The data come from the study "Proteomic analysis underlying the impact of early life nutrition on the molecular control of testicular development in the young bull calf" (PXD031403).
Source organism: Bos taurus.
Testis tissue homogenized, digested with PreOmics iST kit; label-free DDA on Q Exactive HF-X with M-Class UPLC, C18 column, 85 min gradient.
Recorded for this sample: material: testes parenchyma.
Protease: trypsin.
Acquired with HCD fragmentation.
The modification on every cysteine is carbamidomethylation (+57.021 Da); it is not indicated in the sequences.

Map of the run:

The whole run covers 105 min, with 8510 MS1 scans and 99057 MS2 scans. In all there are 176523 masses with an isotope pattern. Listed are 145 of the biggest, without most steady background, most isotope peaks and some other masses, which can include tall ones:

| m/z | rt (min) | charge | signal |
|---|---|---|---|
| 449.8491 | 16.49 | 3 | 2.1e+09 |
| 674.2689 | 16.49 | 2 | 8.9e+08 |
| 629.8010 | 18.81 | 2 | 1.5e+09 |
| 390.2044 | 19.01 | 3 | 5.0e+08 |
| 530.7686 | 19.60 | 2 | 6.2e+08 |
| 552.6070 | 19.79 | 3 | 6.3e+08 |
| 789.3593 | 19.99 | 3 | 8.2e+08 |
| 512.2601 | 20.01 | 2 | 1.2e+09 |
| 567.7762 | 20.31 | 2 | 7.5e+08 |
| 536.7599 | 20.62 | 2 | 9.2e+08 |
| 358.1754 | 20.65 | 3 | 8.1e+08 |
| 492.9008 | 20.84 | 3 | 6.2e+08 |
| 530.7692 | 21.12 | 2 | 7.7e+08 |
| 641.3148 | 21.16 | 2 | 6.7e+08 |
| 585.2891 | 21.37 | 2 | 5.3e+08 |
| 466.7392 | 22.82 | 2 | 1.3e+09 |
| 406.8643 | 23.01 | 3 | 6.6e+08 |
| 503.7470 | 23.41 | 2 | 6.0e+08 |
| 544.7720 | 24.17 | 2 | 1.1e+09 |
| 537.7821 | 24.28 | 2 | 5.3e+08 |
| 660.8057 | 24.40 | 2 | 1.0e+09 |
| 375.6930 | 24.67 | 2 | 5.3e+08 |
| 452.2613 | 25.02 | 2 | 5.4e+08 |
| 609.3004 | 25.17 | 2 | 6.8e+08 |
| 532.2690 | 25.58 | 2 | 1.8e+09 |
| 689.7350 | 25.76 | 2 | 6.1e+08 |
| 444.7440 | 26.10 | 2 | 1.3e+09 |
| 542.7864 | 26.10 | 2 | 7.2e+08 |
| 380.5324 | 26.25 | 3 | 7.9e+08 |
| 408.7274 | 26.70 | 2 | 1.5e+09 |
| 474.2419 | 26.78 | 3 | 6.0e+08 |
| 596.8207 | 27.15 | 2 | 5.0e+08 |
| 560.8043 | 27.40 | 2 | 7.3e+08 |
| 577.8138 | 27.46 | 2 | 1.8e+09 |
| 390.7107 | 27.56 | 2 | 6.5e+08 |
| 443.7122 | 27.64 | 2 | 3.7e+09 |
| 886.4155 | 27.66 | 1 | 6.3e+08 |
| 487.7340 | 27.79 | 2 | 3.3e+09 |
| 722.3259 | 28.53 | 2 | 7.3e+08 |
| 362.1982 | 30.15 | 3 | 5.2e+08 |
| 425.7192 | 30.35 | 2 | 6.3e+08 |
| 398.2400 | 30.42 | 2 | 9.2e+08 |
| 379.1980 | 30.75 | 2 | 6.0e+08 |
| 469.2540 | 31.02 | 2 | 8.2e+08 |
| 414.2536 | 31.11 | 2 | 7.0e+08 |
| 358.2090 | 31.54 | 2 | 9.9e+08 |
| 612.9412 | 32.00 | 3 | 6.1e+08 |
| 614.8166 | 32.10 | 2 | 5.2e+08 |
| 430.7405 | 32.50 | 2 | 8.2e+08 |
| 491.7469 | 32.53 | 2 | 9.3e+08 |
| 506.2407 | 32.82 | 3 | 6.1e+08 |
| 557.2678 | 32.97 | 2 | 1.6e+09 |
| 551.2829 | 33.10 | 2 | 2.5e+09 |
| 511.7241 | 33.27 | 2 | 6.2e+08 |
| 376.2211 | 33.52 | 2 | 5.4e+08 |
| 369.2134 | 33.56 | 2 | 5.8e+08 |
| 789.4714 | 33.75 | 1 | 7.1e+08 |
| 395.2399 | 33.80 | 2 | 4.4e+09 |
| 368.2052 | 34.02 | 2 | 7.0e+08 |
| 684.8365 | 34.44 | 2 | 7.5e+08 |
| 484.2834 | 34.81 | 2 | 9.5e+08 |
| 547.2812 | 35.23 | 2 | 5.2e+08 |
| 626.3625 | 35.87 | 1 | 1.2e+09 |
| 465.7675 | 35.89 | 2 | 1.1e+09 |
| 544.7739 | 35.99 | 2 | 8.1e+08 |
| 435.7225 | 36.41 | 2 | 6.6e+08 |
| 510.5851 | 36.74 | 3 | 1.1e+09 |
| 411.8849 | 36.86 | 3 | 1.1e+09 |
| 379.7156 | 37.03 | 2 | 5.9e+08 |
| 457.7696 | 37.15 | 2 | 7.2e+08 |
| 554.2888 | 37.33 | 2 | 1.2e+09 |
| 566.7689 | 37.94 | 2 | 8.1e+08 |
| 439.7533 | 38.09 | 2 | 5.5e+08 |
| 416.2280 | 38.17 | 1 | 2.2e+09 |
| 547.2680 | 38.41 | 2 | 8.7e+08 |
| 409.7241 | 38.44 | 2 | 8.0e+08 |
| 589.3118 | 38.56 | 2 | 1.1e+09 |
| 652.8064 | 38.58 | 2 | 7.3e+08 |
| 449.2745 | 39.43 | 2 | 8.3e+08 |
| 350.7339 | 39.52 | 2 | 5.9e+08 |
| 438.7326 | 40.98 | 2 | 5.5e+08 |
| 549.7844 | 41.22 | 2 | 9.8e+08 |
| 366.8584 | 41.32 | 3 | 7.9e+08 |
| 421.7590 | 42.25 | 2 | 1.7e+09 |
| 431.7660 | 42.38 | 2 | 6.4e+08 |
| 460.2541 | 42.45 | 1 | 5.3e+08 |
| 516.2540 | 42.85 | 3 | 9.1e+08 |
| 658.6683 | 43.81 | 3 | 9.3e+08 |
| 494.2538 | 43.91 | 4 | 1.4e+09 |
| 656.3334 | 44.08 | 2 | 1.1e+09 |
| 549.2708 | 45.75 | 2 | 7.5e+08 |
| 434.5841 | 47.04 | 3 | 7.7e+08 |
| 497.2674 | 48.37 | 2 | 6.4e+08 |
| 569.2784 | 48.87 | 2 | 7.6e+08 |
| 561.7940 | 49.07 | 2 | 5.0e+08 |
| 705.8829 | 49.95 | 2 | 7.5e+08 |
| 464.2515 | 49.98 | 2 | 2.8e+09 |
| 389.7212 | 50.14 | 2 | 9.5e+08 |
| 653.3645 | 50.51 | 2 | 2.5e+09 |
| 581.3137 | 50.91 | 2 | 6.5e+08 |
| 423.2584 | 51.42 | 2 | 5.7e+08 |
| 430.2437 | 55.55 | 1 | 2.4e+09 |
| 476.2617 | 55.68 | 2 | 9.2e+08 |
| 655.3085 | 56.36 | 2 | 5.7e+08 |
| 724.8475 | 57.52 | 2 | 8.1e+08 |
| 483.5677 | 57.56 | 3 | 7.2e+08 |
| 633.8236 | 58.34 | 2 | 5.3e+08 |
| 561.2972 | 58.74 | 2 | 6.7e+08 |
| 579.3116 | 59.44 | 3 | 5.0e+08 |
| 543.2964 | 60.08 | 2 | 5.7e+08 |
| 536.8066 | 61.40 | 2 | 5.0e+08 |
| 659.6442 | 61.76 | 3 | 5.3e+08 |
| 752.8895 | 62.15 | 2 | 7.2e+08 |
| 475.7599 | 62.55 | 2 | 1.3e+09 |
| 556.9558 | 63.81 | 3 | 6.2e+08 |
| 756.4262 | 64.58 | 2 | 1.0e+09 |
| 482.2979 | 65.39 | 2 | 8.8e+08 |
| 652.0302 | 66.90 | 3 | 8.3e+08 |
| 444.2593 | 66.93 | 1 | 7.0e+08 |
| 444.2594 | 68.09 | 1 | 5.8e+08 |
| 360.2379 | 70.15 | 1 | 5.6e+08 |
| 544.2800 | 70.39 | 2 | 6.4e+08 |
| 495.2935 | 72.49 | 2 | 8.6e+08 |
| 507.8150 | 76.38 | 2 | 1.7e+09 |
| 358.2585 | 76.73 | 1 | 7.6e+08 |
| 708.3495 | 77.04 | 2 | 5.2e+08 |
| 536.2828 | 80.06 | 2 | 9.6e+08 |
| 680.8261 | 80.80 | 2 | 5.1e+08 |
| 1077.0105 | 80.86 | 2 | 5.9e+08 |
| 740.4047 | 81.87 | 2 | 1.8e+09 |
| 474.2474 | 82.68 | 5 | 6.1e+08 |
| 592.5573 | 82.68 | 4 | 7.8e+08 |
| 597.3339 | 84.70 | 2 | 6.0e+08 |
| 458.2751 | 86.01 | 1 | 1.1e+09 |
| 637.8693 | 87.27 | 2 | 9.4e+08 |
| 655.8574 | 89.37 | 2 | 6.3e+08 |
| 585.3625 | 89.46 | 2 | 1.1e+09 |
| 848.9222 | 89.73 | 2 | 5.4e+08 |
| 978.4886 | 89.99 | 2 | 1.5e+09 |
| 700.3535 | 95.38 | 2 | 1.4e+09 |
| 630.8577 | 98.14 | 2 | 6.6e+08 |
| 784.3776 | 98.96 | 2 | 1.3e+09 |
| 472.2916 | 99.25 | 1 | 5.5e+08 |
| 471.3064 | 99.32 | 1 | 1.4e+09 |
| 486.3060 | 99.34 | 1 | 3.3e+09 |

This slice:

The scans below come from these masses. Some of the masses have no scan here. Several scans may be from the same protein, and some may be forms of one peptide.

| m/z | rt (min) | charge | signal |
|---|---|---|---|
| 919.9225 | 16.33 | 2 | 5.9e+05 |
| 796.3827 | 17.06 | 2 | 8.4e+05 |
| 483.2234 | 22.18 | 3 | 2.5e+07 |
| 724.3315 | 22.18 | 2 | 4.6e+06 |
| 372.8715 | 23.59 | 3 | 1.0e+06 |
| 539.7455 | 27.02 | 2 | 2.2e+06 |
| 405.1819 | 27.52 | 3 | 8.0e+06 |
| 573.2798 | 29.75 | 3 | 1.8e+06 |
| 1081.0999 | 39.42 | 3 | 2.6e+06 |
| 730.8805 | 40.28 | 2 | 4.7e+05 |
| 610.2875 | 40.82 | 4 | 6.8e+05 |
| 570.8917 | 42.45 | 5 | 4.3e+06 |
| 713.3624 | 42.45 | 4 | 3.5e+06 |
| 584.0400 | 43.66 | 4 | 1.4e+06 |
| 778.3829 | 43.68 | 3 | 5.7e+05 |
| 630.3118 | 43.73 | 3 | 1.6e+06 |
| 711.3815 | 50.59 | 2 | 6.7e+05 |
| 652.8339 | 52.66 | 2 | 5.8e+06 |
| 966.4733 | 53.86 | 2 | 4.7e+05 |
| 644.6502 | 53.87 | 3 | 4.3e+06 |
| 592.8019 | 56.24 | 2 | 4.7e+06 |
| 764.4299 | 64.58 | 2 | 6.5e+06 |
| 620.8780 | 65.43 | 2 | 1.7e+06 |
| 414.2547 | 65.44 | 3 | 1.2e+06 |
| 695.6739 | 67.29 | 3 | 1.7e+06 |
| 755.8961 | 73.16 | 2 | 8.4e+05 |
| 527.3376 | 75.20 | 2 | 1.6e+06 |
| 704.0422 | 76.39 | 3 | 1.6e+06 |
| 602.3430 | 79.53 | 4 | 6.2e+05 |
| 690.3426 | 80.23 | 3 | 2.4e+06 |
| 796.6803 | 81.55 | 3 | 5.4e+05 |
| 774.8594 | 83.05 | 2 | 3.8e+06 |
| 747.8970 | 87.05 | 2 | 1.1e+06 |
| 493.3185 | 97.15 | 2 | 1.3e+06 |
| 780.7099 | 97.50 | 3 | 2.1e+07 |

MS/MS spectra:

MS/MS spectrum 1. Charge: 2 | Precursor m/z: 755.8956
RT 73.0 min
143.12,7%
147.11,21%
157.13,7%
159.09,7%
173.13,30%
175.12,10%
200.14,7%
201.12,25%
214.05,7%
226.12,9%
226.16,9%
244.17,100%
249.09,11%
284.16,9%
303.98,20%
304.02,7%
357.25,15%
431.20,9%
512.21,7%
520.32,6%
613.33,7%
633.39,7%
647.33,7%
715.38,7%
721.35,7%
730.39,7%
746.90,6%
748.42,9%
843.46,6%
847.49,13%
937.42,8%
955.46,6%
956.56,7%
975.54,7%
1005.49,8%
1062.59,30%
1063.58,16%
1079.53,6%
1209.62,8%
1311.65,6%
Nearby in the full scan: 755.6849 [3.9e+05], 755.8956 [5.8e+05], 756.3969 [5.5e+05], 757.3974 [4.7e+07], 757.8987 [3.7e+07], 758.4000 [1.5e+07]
Proposed sequence: SLTM[+15.9949]SQVDLYIPK - very high, 99%
Source protein: Corticosteroid-binding globulin (SERPINA6, E1BF81)
Interpreted peaks: 147.11 (y1+ +K); 244.17 (y2+ +P); 357.25 (y3+ +I); 520.32 (y4+ +Y); 633.39 (y5+ +L); 748.42 (y6+ +D); 847.49 (y7+ +V); 975.54 (y8+ +Q); 1062.59 (y9+ +S); 1209.62 (y10+ +M[+15.9949]); 201.12 (b2+ +SL); 226.16 (y2-H2O+); 647.33 (y11-NH3++); 284.16 (b3-H2O+); 431.20 (b4-H2O+); 173.13 (a2+); 746.90 (p-H2O++); 249.09 (internal-TM[+15.9949])

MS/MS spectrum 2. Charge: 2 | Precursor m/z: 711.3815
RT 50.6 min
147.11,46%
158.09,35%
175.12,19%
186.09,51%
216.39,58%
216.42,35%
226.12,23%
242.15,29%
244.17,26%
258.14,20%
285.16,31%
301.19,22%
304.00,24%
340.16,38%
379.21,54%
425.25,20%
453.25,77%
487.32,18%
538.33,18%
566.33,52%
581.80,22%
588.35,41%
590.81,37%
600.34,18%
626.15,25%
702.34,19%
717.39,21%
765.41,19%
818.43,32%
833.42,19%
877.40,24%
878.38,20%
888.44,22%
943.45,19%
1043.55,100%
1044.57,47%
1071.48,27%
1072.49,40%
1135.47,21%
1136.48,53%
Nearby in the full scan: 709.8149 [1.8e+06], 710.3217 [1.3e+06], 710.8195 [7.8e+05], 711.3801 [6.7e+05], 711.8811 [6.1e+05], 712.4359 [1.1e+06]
Proposed sequence: LQHPLGVTWDQK - high, 90%
Source protein: NHL repeat-containing protein 2 (NHLRC2, A4IF69)
Interpreted peaks: 147.11 (y1+ +K); 833.42 (y7+); 1043.55 (y9+ +PL); 590.81 (y10++ +H); 242.15 (b2+ +LQ); 379.21 (b3+ +H); 258.14 (y2-NH3+)

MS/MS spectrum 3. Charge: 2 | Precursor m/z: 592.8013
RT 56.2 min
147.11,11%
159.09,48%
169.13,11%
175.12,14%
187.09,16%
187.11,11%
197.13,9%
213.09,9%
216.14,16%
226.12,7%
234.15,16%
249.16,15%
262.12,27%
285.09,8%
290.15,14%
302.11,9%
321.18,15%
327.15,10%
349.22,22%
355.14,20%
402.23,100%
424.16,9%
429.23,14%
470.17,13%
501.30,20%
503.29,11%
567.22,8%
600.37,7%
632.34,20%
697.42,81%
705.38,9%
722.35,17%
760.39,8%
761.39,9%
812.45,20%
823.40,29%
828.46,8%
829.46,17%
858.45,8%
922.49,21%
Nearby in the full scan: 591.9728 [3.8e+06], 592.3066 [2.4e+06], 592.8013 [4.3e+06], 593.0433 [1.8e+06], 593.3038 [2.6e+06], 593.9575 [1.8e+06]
Proposed sequence: EGWDPVVPASK - very high, 99%
Source protein: Nestin (NES, A0AAA9SDR8)
Interpreted peaks: 147.11 (y1+ +K); 234.15 (y2+ +S); 402.23 (y4+ +PA); 501.30 (y5+ +V); 600.37 (y6+ +V); 697.42 (y7+ +P); 349.22 (y7++); 812.45 (y8+ +D); 216.14 (y2-H2O+); 355.14 (b3-H2O+); 470.17 (b4-H2O+); 567.22 (b5-H2O+); 169.13 (internal-PV-CO); 197.13 (internal-PV); 213.09 (internal-DP); 302.11 (internal-WD); 159.09 (W immonium)

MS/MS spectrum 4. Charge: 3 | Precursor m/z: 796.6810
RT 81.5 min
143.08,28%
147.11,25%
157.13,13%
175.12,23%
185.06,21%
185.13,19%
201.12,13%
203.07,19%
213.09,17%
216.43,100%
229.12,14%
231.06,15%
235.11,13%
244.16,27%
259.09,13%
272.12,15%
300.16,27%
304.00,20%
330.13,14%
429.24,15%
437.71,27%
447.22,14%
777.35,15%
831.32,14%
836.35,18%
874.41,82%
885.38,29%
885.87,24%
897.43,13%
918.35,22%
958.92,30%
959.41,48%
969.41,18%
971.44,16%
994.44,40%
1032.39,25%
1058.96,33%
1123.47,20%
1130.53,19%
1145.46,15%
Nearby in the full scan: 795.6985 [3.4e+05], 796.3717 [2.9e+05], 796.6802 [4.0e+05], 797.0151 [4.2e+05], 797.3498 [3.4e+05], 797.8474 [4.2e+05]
Proposed sequence: AAEEAFVNDIEESSPGTEWER + a sodium ion in place of a proton (+21.982 Da) (site open) - low, 40%
Source protein: Clathrin light chain A (CLTA, P04973), if the peptide is right
Interpreted peaks: 175.12 (y1+ +R); 777.35 (y6+); 874.41 (y7+ +P); 437.71 (y7++); 885.38 (y15++); 958.92 (y16++ +F); 994.44 (y17++ +A); 1058.96 (y18++ +E); 1123.47 (y19++ +E); 143.08 (b2+ +AA); 272.12 (b3+ +E); 969.41 (b9+); 330.13 (internal-AEE); 447.22 (internal-EAFV); 959.41 (y16++ 13C)

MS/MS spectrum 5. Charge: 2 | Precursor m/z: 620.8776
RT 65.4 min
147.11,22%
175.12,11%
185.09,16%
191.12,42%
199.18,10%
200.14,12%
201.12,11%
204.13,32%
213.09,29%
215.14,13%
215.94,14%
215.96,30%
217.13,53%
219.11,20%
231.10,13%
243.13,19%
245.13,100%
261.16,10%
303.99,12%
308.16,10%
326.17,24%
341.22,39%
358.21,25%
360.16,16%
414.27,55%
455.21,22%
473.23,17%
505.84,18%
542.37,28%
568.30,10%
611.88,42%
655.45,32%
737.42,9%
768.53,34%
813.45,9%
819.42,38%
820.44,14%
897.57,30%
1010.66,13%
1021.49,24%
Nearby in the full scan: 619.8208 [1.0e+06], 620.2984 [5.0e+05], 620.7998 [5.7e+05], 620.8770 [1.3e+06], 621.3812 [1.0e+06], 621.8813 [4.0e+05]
Proposed sequence: ETLELLKPIGK - very high, 99%
Source protein: Nestin (NES, A0AAA9SDR8)
Interpreted peaks: 147.11 (y1+ +K); 204.13 (y2+ +G); 414.27 (y4+ +PI); 542.37 (y5+ +K); 655.45 (y6+ +L); 768.53 (y7+ +L); 897.57 (y8+ +E); 1010.66 (y9+ +L); 505.84 (y9++); 231.10 (b2+ +ET); 473.23 (b4+ +LE); 213.09 (b2-H2O+); 326.17 (b3-H2O+); 455.21 (b4-H2O+); 568.30 (b5-H2O+); 611.88 (p-H2O++); 215.14 (internal-TL); 243.13 (internal-LE)

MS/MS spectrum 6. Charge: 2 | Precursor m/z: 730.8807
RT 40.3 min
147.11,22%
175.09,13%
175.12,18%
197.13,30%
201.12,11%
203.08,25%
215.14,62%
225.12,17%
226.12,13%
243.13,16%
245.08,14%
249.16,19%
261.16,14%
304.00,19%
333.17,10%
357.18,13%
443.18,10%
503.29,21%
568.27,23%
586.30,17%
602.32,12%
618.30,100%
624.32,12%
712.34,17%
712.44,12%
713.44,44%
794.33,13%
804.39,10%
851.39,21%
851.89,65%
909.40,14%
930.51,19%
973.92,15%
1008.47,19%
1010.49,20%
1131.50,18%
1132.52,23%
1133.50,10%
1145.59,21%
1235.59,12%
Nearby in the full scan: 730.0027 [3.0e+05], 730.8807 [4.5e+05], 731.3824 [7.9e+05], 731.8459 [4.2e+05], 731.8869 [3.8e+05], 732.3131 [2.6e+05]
Proposed sequence: AMISQSQIQNVNK - very high, 99%
Source protein: Interferon-induced protein 44-like (IFI44L, E1BF69)
Interpreted peaks: 147.11 (y1+ +K); 261.16 (y2+ +N); 602.32 (y5+ +QNV); 930.51 (y8+ +SQI); 1145.59 (y10+ +SQ); 203.08 (b2+ +AM); 618.30 (b6+); 175.09 (a2+)

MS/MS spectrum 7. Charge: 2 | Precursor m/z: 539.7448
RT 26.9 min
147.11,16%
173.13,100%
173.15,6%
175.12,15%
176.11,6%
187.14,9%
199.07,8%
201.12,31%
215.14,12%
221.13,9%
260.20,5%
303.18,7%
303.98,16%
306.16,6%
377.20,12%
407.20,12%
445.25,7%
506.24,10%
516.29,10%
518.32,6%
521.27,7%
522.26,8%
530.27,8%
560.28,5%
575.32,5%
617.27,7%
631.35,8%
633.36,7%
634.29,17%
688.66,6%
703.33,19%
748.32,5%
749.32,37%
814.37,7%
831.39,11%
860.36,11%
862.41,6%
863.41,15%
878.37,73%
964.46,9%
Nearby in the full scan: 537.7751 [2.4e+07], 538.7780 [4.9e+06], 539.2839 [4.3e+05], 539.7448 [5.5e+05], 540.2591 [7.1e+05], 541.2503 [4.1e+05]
Proposed sequence: SLEDQEAMR - very high, 99%
Source protein: Nestin (NES, A0AAA9SDR8)
Interpreted peaks: 175.12 (y1+ +R); 306.16 (y2+ +M); 377.20 (y3+ +A); 506.24 (y4+ +E); 749.32 (y6+ +DQ); 878.37 (y7+ +E); 201.12 (b2+ +SL); 617.27 (y5-NH3+); 860.36 (y7-H2O+); 173.13 (a2+)

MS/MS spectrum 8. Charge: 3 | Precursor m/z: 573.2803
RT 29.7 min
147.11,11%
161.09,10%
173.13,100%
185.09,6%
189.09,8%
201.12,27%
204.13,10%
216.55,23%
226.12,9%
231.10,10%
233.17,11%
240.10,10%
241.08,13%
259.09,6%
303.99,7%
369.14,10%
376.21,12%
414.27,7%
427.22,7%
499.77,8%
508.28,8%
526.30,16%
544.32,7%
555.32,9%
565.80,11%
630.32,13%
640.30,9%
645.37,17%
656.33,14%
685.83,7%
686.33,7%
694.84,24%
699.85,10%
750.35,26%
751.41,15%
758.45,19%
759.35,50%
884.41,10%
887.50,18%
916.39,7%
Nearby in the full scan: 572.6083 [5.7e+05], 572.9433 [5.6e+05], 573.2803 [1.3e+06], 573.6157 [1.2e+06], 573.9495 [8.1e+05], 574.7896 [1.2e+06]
Proposed sequence: SLEEEDQETSRPLGK - very high, 99%
Source protein: Nestin (NES, A0AAA9SDR8)
Interpreted peaks: 147.11 (y1+ +K); 204.13 (y2+ +G); 414.27 (y4+ +PL); 758.45 (y7+ +TSR); 887.50 (y8+ +E); 508.28 (y9++ +Q); 565.80 (y10++ +D); 630.32 (y11++ +E); 694.84 (y12++ +E); 759.35 (y13++ +E); 201.12 (b2+ +SL); 499.77 (y9-NH3++); 685.83 (y12-H2O++); 750.35 (y13-H2O++); 173.13 (a2+); 161.09 (internal-TS-CO); 189.09 (internal-TS); 231.10 (internal-ET); 241.08 (internal-EE-H2O); 259.09 (internal-EE); 686.33 (y12-H2O++ 13C)

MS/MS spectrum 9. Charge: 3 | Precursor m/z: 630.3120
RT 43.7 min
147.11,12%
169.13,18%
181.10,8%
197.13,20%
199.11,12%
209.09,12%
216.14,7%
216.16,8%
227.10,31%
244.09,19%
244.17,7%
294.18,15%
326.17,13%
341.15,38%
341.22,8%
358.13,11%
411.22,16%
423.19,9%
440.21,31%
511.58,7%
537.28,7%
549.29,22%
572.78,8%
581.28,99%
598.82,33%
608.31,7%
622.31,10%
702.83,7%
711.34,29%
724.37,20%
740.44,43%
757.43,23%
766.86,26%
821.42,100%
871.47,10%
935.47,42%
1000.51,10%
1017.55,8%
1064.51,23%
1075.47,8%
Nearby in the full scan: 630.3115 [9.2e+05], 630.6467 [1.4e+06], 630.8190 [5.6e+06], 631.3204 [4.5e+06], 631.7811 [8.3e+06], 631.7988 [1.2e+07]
Proposed sequence: EPIQGYEHNEEFLRK - low, 60%
Source protein: Multifunctional methyltransferase subunit TRM112-like protein (TRMT112, Q2KIA2), if the peptide is right
Interpreted peaks: 147.11 (y1+ +K); 711.34 (y11++); 227.10 (b2+ +EP); 702.83 (y11-NH3++); 766.86 (y12-NH3++); 209.09 (b2-H2O+); 199.11 (a2+)
Likely interfering peptide: VPENPPSM[+15.9949]VFK (2+, m/z 630.82): 197.13 (b2+); 294.18 (y2+); 326.17 (b3+); 440.21 (b4+); 724.37 (y6+); 821.42 (y7+); 935.47 (y8+); 1064.51 (y9+)

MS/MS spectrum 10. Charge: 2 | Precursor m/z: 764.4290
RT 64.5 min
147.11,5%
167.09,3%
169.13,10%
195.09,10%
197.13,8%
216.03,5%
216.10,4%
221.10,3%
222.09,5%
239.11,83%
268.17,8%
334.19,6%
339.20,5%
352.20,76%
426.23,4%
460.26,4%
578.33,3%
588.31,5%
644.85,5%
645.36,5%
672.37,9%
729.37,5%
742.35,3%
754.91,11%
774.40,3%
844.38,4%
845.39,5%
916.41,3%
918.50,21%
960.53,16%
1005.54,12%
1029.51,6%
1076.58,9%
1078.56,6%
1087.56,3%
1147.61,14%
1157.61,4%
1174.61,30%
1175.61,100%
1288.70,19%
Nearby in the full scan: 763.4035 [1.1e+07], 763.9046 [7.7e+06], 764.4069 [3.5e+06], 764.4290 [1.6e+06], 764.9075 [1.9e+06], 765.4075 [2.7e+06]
Proposed sequence: LAPVAASPGQTLQFK - high, 90%
Source protein: NHL repeat-containing protein 2 (NHLRC2, A4IF69)
Interpreted peaks: 147.11 (y1+ +K); 918.50 (y8+); 1005.54 (y9+ +S); 1076.58 (y10+ +A); 1147.61 (y11+ +A); 672.37 (y13++ +PV)

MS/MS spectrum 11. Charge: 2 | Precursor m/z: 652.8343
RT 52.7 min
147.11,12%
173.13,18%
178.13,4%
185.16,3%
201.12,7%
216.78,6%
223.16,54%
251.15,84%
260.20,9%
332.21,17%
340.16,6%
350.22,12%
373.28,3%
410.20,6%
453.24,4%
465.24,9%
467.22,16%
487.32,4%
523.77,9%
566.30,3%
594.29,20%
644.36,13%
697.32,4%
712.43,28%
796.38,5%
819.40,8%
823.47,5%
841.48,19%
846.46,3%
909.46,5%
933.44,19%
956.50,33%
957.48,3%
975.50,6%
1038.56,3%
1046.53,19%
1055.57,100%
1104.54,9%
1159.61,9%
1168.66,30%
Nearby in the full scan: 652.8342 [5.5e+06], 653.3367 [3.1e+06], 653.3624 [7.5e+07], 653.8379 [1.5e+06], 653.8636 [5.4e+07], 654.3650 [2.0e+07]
Proposed sequence: SLEEENLETLK - high, 90%
Source protein: Nestin (NES, A0AAA9SDR8)
Interpreted peaks: 147.11 (y1+ +K); 260.20 (y2+ +L); 846.46 (y7+); 975.50 (y8+ +E); 1104.54 (y9+ +E); 201.12 (b2+ +SL); 957.48 (y8-H2O+); 173.13 (a2+)
Likely interfering peptide: HLVDEPQNLIK (2+, m/z 653.36): 251.15 (b2+); 350.22 (b3+); 373.28 (y3+); 465.24 (b4+); 487.32 (y4+); 594.29 (b5+); 712.43 (y6+); 819.40 (b7+); 841.48 (y7+); 933.44 (b8+); 956.50 (y8+); 1046.53 (b9+); 1055.57 (y9+); 1159.61 (b10+); 1168.66 (y10+)

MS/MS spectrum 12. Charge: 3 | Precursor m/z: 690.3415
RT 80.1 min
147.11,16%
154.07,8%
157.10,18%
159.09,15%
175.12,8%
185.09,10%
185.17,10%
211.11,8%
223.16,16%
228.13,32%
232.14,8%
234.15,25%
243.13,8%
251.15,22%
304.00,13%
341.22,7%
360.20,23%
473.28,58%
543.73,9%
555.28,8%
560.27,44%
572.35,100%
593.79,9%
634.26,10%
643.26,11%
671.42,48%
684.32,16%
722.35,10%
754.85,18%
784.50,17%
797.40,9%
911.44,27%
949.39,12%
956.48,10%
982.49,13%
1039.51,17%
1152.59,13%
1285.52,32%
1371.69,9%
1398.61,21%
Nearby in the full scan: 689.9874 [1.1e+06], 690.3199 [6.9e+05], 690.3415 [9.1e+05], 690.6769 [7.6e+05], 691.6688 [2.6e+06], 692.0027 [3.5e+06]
Proposed sequence: GTWESHPETMELVVLQGR - high, 90%
Source protein: Guanine nucleotide-binding protein-like 1 (GNL1, A0A3Q1MEA6)
Interpreted peaks: 175.12 (y1+ +R); 232.14 (y2+ +G); 360.20 (y3+ +Q); 473.28 (y4+ +L); 572.35 (y5+ +V); 671.42 (y6+ +V); 784.50 (y7+ +L); 1285.52 (b11+); 643.26 (b11++); 1398.61 (b12+ +L); 634.26 (b11-H2O++); 243.13 (internal-EL); 159.09 (W immonium)
Likely interfering peptide: LNLQNLESSFSK (2+, m/z 690.36): 147.11 (y1+); 228.13 (b2+); 234.15 (y2+); 341.22 (b3+); 555.28 (y5+); 684.32 (y6+); 797.40 (y7+); 911.44 (y8+); 1039.51 (y9+); 1152.59 (y10+)

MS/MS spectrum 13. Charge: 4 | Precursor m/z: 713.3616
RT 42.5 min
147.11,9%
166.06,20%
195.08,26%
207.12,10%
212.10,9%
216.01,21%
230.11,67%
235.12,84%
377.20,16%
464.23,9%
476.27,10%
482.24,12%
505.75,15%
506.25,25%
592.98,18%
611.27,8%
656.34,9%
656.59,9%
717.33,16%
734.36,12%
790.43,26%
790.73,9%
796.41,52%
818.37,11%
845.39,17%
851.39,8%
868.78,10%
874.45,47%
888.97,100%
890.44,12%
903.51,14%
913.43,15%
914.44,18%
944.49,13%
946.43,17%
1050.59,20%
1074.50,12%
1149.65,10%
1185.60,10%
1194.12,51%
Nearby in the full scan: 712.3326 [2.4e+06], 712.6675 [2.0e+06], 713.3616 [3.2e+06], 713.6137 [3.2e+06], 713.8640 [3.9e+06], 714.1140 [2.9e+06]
Proposed sequence: TQPHPGAEQQPQQHHVFISQVVTEK - very high, 99%
Source protein: Protein transport protein Sec31A (SEC31A, A0AAA9SZZ0)
Interpreted peaks: 147.11 (y1+ +K); 377.20 (y3+ +TE); 476.27 (y4+ +V); 790.43 (y7+ +SQV); 903.51 (y8+ +I); 1050.59 (y9+ +F); 1149.65 (y10+ +V); 888.97 (y15++); 592.98 (y15+++); 1194.12 (y21++); 796.41 (y21+++); 874.45 (y23+++ +PH); 230.11 (b2+ +TQ); 464.23 (b4+ +PH); 818.37 (b8+); 946.43 (b9+ +Q); 1074.50 (b10+ +Q); 851.39 (b15++); 944.49 (y16-NH3++); 1185.60 (y21-NH3++); 212.10 (b2-H2O+); 207.12 (internal-PH-CO); 235.12 (internal-PH); 482.24 (internal-QQPQ); 611.27 (internal-PGAEQQ)

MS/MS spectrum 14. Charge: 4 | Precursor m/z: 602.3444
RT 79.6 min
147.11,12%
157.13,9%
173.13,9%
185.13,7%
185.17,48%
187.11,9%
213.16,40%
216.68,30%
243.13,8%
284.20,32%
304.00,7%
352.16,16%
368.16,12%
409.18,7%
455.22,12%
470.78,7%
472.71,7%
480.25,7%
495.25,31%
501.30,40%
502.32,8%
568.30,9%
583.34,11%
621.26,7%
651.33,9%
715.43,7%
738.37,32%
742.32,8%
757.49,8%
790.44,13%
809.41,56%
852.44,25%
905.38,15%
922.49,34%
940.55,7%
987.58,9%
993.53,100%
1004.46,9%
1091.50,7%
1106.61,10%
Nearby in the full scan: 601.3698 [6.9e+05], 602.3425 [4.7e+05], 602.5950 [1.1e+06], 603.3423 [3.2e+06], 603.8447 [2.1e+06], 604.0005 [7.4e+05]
Proposed sequence: ETLELLKPIGKEDPQTLPSLGK - low, 60%
Source protein: Nestin (NES, A0AAA9SDR8), if the peptide is right
Interpreted peaks: 147.11 (y1+ +K); 501.30 (y5+); 940.55 (y9+); 470.78 (y9++); 790.44 (y15++); 187.11 (y2-NH3+); 455.22 (b4-H2O+); 568.30 (b5-H2O+)
Likely interfering peptide: VLALASFEVEK (2+, m/z 603.34): 213.16 (b2+); 284.20 (b3+); 738.37 (y6+); 809.41 (y7+); 922.49 (y8+); 993.53 (y9+); 1106.61 (y10+)

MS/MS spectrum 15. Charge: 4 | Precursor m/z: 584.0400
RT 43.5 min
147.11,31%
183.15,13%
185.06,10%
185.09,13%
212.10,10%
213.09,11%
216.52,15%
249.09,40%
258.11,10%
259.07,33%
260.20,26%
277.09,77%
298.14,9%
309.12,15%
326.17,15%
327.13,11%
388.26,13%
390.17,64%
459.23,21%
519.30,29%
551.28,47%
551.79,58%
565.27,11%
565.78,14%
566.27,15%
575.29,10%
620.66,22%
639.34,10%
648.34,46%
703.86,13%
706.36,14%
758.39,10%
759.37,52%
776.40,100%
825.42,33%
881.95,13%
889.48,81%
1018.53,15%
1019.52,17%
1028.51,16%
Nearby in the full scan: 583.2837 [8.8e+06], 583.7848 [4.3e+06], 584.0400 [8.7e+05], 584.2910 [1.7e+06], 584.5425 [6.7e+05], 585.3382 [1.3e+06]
Proposed sequence: ESQEPLGSVEGNHETLRPPEK - high, 90%
Source protein: Nestin (NES, A0AAA9SDR8)
Interpreted peaks: 147.11 (y1+ +K); 639.34 (y11++); 703.86 (y12++ +E); 825.42 (y15++ +GSV); 881.95 (y16++ +L); 620.66 (y17+++ +P); 706.36 (y19+++ +QE); 327.13 (b3-H2O+)
Likely interfering peptide: M[+15.9949]ELQEMQLK (2+, m/z 583.28): 260.20 (y2+); 277.09 (b2+); 388.26 (y3+); 390.17 (b3+); 519.30 (y4+); 648.34 (y5+); 776.40 (y6+); 889.48 (y7+); 1018.53 (y8+)

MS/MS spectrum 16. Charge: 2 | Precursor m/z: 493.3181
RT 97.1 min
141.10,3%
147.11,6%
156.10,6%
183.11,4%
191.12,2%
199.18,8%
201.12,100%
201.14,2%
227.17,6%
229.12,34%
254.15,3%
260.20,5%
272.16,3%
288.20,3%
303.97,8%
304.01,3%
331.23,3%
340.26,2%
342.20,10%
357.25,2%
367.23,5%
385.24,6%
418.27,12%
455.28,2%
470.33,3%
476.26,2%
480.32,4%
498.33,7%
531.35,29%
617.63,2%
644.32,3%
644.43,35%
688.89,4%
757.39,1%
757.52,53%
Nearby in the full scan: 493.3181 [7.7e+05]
Proposed sequence: DILILSALK - very high, 99%
Source protein: Interferon-induced protein 44-like (IFI44L, E1BF69)
Interpreted peaks: 147.11 (y1+ +K); 260.20 (y2+ +L); 331.23 (y3+ +A); 418.27 (y4+ +S); 531.35 (y5+ +L); 644.43 (y6+ +I); 757.52 (y7+ +L); 229.12 (b2+ +DI); 342.20 (b3+ +L); 455.28 (b4+ +I); 201.12 (a2+); 199.18 (internal-IL-CO); 227.17 (internal-IL); 254.15 (internal-LSA-H2O); 272.16 (internal-LSA); 340.26 (internal-ILI); 385.24 (internal-ILSA)

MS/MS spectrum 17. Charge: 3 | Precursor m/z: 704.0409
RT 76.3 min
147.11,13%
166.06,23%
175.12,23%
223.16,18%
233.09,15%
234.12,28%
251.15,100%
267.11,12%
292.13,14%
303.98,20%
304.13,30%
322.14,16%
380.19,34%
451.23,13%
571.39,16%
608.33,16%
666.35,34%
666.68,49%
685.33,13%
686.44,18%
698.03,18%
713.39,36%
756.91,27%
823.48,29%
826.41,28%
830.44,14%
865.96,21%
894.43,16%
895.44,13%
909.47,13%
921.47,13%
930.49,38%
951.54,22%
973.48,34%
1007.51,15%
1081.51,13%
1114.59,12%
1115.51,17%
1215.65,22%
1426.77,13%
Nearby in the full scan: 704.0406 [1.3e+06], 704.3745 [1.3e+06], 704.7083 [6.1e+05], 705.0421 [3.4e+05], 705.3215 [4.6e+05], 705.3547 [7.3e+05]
Proposed sequence: LHEAFSPITYQHDLALVR - very high, 99%
Source protein: Coagulation factor XII (F12, P98140)
Interpreted peaks: 175.12 (y1+ +R); 571.39 (y5+); 823.48 (y7+ +HD); 951.54 (y8+ +Q); 1114.59 (y9+ +Y); 1215.65 (y10+ +T); 608.33 (y10++); 713.39 (y12++ +PI); 756.91 (y13++ +S); 830.44 (y14++ +F); 865.96 (y15++ +A); 930.49 (y16++ +E); 666.35 (y17+++ +H); 251.15 (b2+ +LH); 380.19 (b3+ +E); 451.23 (b4+ +A); 685.33 (b6+ +FS); 921.47 (y16-H2O++); 223.16 (a2+); 698.03 (p-H2O+++); 267.11 (internal-HE); 292.13 (internal-YQ); 666.68 (y17+++ 13C)

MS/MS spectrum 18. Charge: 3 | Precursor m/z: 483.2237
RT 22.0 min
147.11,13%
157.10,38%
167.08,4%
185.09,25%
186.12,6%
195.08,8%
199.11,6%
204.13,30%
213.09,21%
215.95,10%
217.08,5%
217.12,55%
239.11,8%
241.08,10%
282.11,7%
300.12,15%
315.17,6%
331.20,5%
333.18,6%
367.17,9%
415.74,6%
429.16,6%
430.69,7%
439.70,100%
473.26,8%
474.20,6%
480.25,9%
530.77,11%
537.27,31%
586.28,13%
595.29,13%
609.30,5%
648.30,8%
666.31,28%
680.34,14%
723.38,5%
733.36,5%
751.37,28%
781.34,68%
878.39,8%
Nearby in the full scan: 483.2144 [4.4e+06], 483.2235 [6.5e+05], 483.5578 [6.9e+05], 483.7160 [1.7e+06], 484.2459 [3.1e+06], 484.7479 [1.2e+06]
Proposed sequence: EEEDDTERLPSK - very high, 99%
Source protein: Protein canopy homolog 4 (CNPY4, Q3SWX1)
Interpreted peaks: 147.11 (y1+ +K); 331.20 (y3+ +PS); 415.74 (y7++); 473.26 (y8++ +D); 530.77 (y9++ +D); 595.29 (y10++ +E); 217.12 (y2-NH3+); 157.10 (y3-H2O++); 586.28 (y10-H2O++); 241.08 (b2-H2O+)
Likely interfering peptide: SPDEGFEGK (2+, m/z 483.21): 185.09 (b2+); 204.13 (y2+); 300.12 (b3+); 333.18 (y3+); 429.16 (b4+); 537.27 (y5+); 666.31 (y6+); 781.34 (y7+); 878.39 (y8+)

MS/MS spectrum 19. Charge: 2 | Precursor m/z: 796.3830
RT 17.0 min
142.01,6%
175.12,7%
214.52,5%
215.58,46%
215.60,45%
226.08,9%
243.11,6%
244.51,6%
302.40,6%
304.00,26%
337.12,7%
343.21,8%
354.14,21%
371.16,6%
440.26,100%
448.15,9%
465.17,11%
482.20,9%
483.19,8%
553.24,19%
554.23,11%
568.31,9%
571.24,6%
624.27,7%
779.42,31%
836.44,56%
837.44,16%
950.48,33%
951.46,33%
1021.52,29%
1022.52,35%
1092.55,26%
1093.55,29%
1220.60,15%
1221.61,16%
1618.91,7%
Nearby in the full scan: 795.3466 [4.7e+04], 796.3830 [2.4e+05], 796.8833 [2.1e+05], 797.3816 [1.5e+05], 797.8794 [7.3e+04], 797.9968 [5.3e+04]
Proposed sequence: ENQQAANGPNQPPAR - very high, 99%
Source protein: Y-box binding protein 3 (YBX3, A0A3Q1LIJ0)
Interpreted peaks: 175.12 (y1+ +R); 343.21 (y3+ +PA); 440.26 (y4+ +P); 568.31 (y5+ +Q); 779.42 (y7+ +PN); 836.44 (y8+ +G); 950.48 (y9+ +N); 1021.52 (y10+ +A); 1092.55 (y11+ +A); 1220.60 (y12+ +Q); 571.24 (b5+); 226.08 (b2-H2O+); 354.14 (b3-H2O+); 482.20 (b4-H2O+); 483.19 (b4-NH3+); 553.24 (b5-H2O+); 554.23 (b5-NH3+); 624.27 (b6-H2O+); 243.11 (internal-NQ); 371.16 (internal-NQQ); 1022.52 (y10+ 13C); 1093.55 (y11+ 13C); 1221.61 (y12+ 13C)

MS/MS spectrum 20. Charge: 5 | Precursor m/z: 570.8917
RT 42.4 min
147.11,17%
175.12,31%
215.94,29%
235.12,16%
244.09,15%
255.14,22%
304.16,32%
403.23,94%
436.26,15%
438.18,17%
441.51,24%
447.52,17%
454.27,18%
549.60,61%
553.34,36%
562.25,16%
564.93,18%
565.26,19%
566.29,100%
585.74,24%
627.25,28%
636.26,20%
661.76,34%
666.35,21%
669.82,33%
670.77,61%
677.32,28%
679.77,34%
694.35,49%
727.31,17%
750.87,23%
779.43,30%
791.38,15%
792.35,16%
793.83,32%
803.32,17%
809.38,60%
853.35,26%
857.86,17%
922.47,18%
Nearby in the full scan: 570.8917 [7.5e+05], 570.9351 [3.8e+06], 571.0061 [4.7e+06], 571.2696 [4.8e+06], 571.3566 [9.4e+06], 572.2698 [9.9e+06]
Proposed sequence: TQPHPGAEQQPQQHHVFISQVVTEK - low, 60%
Source protein: Protein transport protein Sec31A (SEC31A, A0AAA9SZZ0), if the peptide is right
Interpreted peaks: 147.11 (y1+ +K)
Likely interfering peptide: FQSSHHPSDM[+15.9949]TSLDQYVER (4+, m/z 570.76): 175.12 (y1+); 304.16 (y2+); 403.23 (y3+); 566.29 (y4+); 694.35 (y5+); 809.38 (y6+); 922.47 (y7+)

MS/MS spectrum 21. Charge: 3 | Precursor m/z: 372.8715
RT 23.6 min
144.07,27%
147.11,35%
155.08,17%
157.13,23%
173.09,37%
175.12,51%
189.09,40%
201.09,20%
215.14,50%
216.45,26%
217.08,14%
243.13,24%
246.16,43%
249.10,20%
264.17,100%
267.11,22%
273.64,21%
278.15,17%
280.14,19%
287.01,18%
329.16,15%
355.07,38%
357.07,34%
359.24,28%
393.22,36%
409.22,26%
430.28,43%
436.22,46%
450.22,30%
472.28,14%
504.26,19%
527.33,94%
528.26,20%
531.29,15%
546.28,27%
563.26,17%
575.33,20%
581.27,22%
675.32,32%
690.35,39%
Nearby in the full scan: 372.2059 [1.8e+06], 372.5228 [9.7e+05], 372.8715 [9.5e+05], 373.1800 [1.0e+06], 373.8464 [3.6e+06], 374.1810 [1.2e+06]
Proposed sequence: LEALDANSRK - high, 90%
Source protein: Clathrin light chain A (CLTA, P04973)
Interpreted peaks: 147.11 (y1+ +K); 575.33 (y5+); 690.35 (y6+ +D); 243.13 (b2+ +LE); 393.22 (y7-H2O++); 215.14 (a2+)

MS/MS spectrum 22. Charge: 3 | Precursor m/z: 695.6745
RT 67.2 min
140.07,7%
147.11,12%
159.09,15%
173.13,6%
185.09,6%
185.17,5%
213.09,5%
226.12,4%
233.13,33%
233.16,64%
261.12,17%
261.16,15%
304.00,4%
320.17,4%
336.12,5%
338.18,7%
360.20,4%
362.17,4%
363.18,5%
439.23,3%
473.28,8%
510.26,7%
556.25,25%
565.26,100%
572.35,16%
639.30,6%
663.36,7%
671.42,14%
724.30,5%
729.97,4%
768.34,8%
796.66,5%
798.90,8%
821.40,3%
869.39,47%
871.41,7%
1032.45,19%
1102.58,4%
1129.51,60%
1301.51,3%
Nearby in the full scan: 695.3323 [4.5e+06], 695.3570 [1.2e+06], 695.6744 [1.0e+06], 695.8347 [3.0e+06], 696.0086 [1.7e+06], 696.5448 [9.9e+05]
Relative to scan 12, this peptide measures about 16.00 Da heavier. Shared peaks include that scan's y3+, y4+, y5+ and y6+. Moved by the same mass: scan 12's b11+ to 1301.51.
Proposed sequence: GTWESHPETM[+15.9949]ELVVLQGR - high, 90%
Source protein: Guanine nucleotide-binding protein-like 1 (GNL1, A0A3Q1MEA6)
Interpreted peaks: 360.20 (y3+ +QGR); 473.28 (y4+ +L); 572.35 (y5+ +V); 671.42 (y6+ +V); 1301.51 (b11+); 159.09 (W immonium)

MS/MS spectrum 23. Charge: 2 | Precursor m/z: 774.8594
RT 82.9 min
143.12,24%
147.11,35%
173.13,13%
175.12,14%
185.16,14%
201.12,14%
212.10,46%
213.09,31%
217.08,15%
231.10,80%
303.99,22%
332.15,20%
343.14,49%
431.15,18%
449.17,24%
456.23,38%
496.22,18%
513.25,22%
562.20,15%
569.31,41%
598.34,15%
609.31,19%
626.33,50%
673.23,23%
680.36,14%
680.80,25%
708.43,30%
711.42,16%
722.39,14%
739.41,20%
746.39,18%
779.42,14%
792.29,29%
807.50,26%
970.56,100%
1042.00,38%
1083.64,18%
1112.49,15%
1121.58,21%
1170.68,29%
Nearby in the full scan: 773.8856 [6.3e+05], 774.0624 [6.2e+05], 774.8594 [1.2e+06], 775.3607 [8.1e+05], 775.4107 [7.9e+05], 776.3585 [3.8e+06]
Proposed sequence: GIPNMLLSDEETET - low, 60%
Source protein: Multifunctional methyltransferase subunit TRM112-like protein (TRMT112, Q2KIA2), if the peptide is right
Interpreted peaks: 513.25 (b5+); 626.33 (b6+ +L); 739.41 (b7+ +L); 231.10 (y2-H2O+); 332.15 (y3-H2O+); 792.29 (y7-H2O+); 496.22 (b5-NH3+); 609.31 (b6-NH3+); 722.39 (b7-NH3+); 143.12 (a2+); 598.34 (a6+); 711.42 (a7+); 343.14 (internal-PNM); 456.23 (internal-IPNM); 569.31 (internal-PNMLL)

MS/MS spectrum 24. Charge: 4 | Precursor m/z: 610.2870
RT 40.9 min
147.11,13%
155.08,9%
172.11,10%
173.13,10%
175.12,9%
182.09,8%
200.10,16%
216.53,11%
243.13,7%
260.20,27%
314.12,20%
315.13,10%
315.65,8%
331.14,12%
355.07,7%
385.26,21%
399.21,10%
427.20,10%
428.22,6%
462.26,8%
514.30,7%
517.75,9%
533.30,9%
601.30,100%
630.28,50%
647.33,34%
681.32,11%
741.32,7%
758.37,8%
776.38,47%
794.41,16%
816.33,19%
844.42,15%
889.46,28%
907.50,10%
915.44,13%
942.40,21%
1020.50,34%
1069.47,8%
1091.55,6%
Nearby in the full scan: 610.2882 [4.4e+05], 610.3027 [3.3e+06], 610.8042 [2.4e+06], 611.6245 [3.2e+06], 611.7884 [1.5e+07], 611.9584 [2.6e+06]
Proposed sequence: SLEDHEAM[+15.9949]RPLEEENQEPLR - low, 60%
Source protein: Nestin (NES, A0AAA9SDR8), if the peptide is right
Interpreted peaks: 175.12 (y1+ +R); 385.26 (y3+ +PL); 514.30 (y4+ +E); 173.13 (a2+)
Likely interfering peptide: QAMLENASDIK (2+, m/z 610.30): 147.11 (y1+); 200.10 (b2+); 260.20 (y2+); 331.14 (b3+); 462.26 (y4+); 647.33 (y6+); 776.38 (y7+); 889.46 (y8+); 1020.50 (y9+)

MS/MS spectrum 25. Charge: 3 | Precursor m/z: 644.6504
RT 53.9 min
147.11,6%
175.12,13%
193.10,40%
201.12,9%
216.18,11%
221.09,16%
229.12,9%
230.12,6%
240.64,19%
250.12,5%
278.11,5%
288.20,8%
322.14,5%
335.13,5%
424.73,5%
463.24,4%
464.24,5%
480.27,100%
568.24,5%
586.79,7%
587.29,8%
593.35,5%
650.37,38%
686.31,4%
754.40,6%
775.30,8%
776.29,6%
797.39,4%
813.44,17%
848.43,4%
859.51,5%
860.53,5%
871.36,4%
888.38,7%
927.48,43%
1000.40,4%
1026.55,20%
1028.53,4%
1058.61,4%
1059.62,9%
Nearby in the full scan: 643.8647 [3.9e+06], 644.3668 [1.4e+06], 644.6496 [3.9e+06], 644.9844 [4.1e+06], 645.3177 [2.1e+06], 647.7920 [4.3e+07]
Proposed sequence: GYTQDNNIVNYGIPAHR - very high, 99%
Source protein: Latent-transforming growth factor beta-binding protein 3 (LTBP3, A0AAA9SMP2)
Interpreted peaks: 175.12 (y1+ +R); 480.27 (y4+ +PAH); 240.64 (y4++); 593.35 (y5+ +I); 650.37 (y6+ +G); 813.44 (y7+ +Y); 927.48 (y8+ +N); 464.24 (y8++); 1026.55 (y9+ +V); 221.09 (b2+ +GY); 322.14 (b3+ +T); 463.24 (y4-NH3+); 797.39 (y14-NH3++); 775.30 (b7-H2O+); 776.29 (b7-NH3+); 888.38 (b8-H2O+); 193.10 (a2+); 230.12 (internal-TQ); 250.12 (internal-NY-CO); 278.11 (internal-NY); 335.13 (internal-NYG)

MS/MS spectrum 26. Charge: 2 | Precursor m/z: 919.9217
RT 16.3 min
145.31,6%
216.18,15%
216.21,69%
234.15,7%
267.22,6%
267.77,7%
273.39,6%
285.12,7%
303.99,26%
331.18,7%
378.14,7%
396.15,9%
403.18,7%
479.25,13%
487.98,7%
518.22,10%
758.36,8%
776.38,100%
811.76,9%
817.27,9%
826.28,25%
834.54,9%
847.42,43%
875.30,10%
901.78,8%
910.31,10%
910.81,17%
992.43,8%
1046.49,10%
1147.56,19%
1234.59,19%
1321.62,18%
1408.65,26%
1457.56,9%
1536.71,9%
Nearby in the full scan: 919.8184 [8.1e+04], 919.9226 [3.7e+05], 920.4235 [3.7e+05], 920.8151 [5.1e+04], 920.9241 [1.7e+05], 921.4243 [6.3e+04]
Proposed sequence: SSQGASSSTQAAPAESSASK - high, 90%
Source protein: Zinc finger MYND-type containing 8 (ZMYND8, A0A3Q1NC60)
Interpreted peaks: 234.15 (y2+ +SK); 479.25 (y5+ +SSA); 776.38 (y8+ +PAE); 847.42 (y9+ +A); 1147.56 (y12+ +TQA); 1234.59 (y13+ +S); 1321.62 (y14+ +S); 1408.65 (y15+ +S); 1536.71 (y17+ +GA); 518.22 (b6+); 992.43 (b11+); 758.36 (y8-H2O+); 285.12 (b3-H2O+)

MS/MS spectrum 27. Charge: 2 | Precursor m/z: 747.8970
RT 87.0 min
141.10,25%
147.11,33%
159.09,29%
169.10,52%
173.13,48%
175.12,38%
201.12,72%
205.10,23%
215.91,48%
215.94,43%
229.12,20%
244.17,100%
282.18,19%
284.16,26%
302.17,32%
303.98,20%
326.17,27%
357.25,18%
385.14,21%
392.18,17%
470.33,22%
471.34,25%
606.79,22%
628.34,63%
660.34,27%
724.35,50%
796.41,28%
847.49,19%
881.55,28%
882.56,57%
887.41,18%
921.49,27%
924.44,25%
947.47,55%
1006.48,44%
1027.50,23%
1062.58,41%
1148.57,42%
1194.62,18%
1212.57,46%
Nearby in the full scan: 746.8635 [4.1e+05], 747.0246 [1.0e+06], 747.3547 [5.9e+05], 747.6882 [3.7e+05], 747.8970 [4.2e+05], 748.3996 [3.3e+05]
Compared with scan 1, this peptide measures about 16.00 Da lighter. Recurring here: that scan's b2+, y1+, y2+, y3+, y7+ and y9+.
Proposed sequence: SLTMSQVDLYIPK - very high, 99%
Source protein: Corticosteroid-binding globulin (SERPINA6, E1BF81)
Interpreted peaks: 147.11 (y1+ +K); 244.17 (y2+ +P); 357.25 (y3+ +I); 847.49 (y7+); 1062.58 (y9+ +SQ); 201.12 (b2+ +SL); 302.17 (b3+ +T); 284.16 (b3-H2O+); 173.13 (a2+); 392.18 (internal-DLY)

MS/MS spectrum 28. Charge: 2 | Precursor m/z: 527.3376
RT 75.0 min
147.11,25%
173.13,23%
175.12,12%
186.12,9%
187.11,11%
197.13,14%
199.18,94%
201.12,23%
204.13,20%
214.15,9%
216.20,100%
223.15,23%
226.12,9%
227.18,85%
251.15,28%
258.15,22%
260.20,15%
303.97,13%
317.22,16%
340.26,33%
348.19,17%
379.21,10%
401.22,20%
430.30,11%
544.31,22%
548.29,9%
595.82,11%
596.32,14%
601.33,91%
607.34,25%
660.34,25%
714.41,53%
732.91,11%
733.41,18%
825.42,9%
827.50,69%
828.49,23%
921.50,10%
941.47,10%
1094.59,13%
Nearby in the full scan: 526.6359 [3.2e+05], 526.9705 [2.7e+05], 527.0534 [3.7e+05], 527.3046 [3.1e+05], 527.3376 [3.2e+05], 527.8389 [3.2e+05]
Proposed sequence: ILLLGPVGSGK - very high, 99%
Source protein: Interferon-induced protein 44-like (IFI44L, E1BF69)
Interpreted peaks: 147.11 (y1+ +K); 204.13 (y2+ +G); 348.19 (y4+ +GS); 544.31 (y6+ +PV); 601.33 (y7+ +G); 714.41 (y8+ +L); 827.50 (y9+ +L); 227.18 (b2+ +IL); 340.26 (b3+ +L); 186.12 (y2-H2O+); 187.11 (y2-NH3+); 199.18 (a2+); 197.13 (internal-PV)

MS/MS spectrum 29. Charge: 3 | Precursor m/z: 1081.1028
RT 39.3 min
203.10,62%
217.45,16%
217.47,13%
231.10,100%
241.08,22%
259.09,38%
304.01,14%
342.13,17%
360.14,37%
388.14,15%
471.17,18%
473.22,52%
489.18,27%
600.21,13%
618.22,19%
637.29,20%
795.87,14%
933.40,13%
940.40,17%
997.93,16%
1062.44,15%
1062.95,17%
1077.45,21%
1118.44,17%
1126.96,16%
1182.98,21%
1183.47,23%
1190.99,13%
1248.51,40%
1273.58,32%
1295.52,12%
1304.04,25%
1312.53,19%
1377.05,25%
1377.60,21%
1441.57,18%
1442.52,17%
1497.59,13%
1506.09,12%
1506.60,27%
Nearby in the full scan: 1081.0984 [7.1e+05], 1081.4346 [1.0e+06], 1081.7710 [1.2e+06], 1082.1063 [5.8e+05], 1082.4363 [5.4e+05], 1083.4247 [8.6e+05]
Proposed sequence: TEEEEQDQEEEEM[+15.9949]TNTPVHSQHDPEDL - very high, 99%
Source protein: Protein canopy homolog 4 (CNPY4, Q3SWX1)
Interpreted peaks: 473.22 (y4+); 940.40 (y8+); 1077.45 (y9+ +H); 1273.58 (y11+ +PV); 637.29 (y11++); 933.40 (y16++); 997.93 (y17++ +E); 1062.44 (y18++ +E); 1126.96 (y19++ +E); 1190.99 (y20++ +Q); 1248.51 (y21++ +D); 1312.53 (y22++ +Q); 1377.05 (y23++ +E); 1441.57 (y24++ +E); 1506.09 (y25++ +E); 231.10 (b2+ +TE); 360.14 (b3+ +E); 489.18 (b4+ +E); 618.22 (b5+ +E); 1118.44 (y19-NH3++); 1304.04 (y22-NH3++); 1497.59 (y25-NH3++); 342.13 (b3-H2O+); 471.17 (b4-H2O+); 600.21 (b5-H2O+); 203.10 (a2+); 241.08 (internal-EE-H2O); 259.09 (internal-EE); 388.14 (internal-EEE); 1506.60 (y25++ 13C)

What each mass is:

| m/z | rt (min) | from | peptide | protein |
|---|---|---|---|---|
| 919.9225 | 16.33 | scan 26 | SSQGASSSTQAAPAESSASK | ZMYND8 |
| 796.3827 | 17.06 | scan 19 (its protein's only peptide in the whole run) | ENQQAANGPNQPPAR | YBX3 (rests on one peptide) |
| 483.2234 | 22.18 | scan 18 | EEEDDTERLPSK | CNPY4 |
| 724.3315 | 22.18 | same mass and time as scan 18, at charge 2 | EEEDDTERLPSK | CNPY4 |
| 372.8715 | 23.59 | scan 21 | LEALDANSRK | CLTA |
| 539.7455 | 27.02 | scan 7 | SLEDQEAMR | NES |
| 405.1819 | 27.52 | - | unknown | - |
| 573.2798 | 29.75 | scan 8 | SLEEEDQETSRPLGK | NES |
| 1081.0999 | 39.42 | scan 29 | TEEEEQDQEEEEM[+15.9949]TNTPVHSQHDPEDL | CNPY4 |
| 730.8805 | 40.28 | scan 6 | AMISQSQIQNVNK | IFI44L |
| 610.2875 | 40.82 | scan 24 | SLEDHEAM[+15.9949]RPLEEENQEPLR (uncertain) | NES, if the peptide is right |
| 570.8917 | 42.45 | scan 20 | TQPHPGAEQQPQQHHVFISQVVTEK (uncertain) | SEC31A, if the peptide is right |
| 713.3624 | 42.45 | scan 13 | TQPHPGAEQQPQQHHVFISQVVTEK | SEC31A |
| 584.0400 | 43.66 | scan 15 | ESQEPLGSVEGNHETLRPPEK | NES |
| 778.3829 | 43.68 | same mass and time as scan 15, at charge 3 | ESQEPLGSVEGNHETLRPPEK | NES |
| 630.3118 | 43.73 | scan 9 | EPIQGYEHNEEFLRK (uncertain) | TRMT112, if the peptide is right |
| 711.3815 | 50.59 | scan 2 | LQHPLGVTWDQK | NHLRC2 |
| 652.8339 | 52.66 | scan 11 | SLEEENLETLK | NES |
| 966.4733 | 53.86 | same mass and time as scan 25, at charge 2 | GYTQDNNIVNYGIPAHR | LTBP3 |
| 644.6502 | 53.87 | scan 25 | GYTQDNNIVNYGIPAHR | LTBP3 |
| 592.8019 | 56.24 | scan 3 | EGWDPVVPASK | NES |
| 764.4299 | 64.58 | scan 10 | LAPVAASPGQTLQFK | NHLRC2 |
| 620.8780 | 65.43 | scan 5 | ETLELLKPIGK | NES |
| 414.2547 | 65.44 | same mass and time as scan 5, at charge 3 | ETLELLKPIGK | NES |
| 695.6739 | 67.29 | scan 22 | GTWESHPETM[+15.9949]ELVVLQGR | GNL1 |
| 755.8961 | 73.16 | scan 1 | SLTM[+15.9949]SQVDLYIPK | SERPINA6 |
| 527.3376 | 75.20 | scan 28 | ILLLGPVGSGK | IFI44L |
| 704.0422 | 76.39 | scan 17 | LHEAFSPITYQHDLALVR | F12 |
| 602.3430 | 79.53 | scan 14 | ETLELLKPIGKEDPQTLPSLGK (uncertain) | NES, if the peptide is right |
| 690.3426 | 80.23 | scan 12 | GTWESHPETMELVVLQGR | GNL1 |
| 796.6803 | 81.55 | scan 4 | AAEEAFVNDIEESSPGTEWER with a sodium ion in place of a proton (+21.982 Da); the site is not settled (only a guess) | CLTA, if the peptide is right |
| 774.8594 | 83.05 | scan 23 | GIPNMLLSDEETET (uncertain) | TRMT112, if the peptide is right |
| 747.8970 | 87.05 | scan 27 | SLTMSQVDLYIPK | SERPINA6 |
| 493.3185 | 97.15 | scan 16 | DILILSALK | IFI44L |
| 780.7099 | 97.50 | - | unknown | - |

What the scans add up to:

- Scans 2 and 10: 2 peptides of NHL repeat-containing protein 2 (NHLRC2, A4IF69). These scans cover residues 474-485 and 603-617 of its 726 residues.
- Scans 3, 5, 7, 8, 11 and 15: 6 peptides of Nestin (NES, A0AAA9SDR8). These scans cover residues 582-592, 619-629, 713-727, 821-829, 1034-1054 and 1502-1512 of its 1787 residues. Scans 14 and 24 may belong here too.
- Scans 6, 16 and 28: 3 peptides of Interferon-induced protein 44-like (IFI44L, E1BF69). These scans cover residues 202-212, 379-391 and 417-425 of its 441 residues.
- Scans 18 and 29: 2 peptides of Protein canopy homolog 4 (CNPY4, Q3SWX1). These scans cover residues 25-36 and 213-239 of its 239 residues.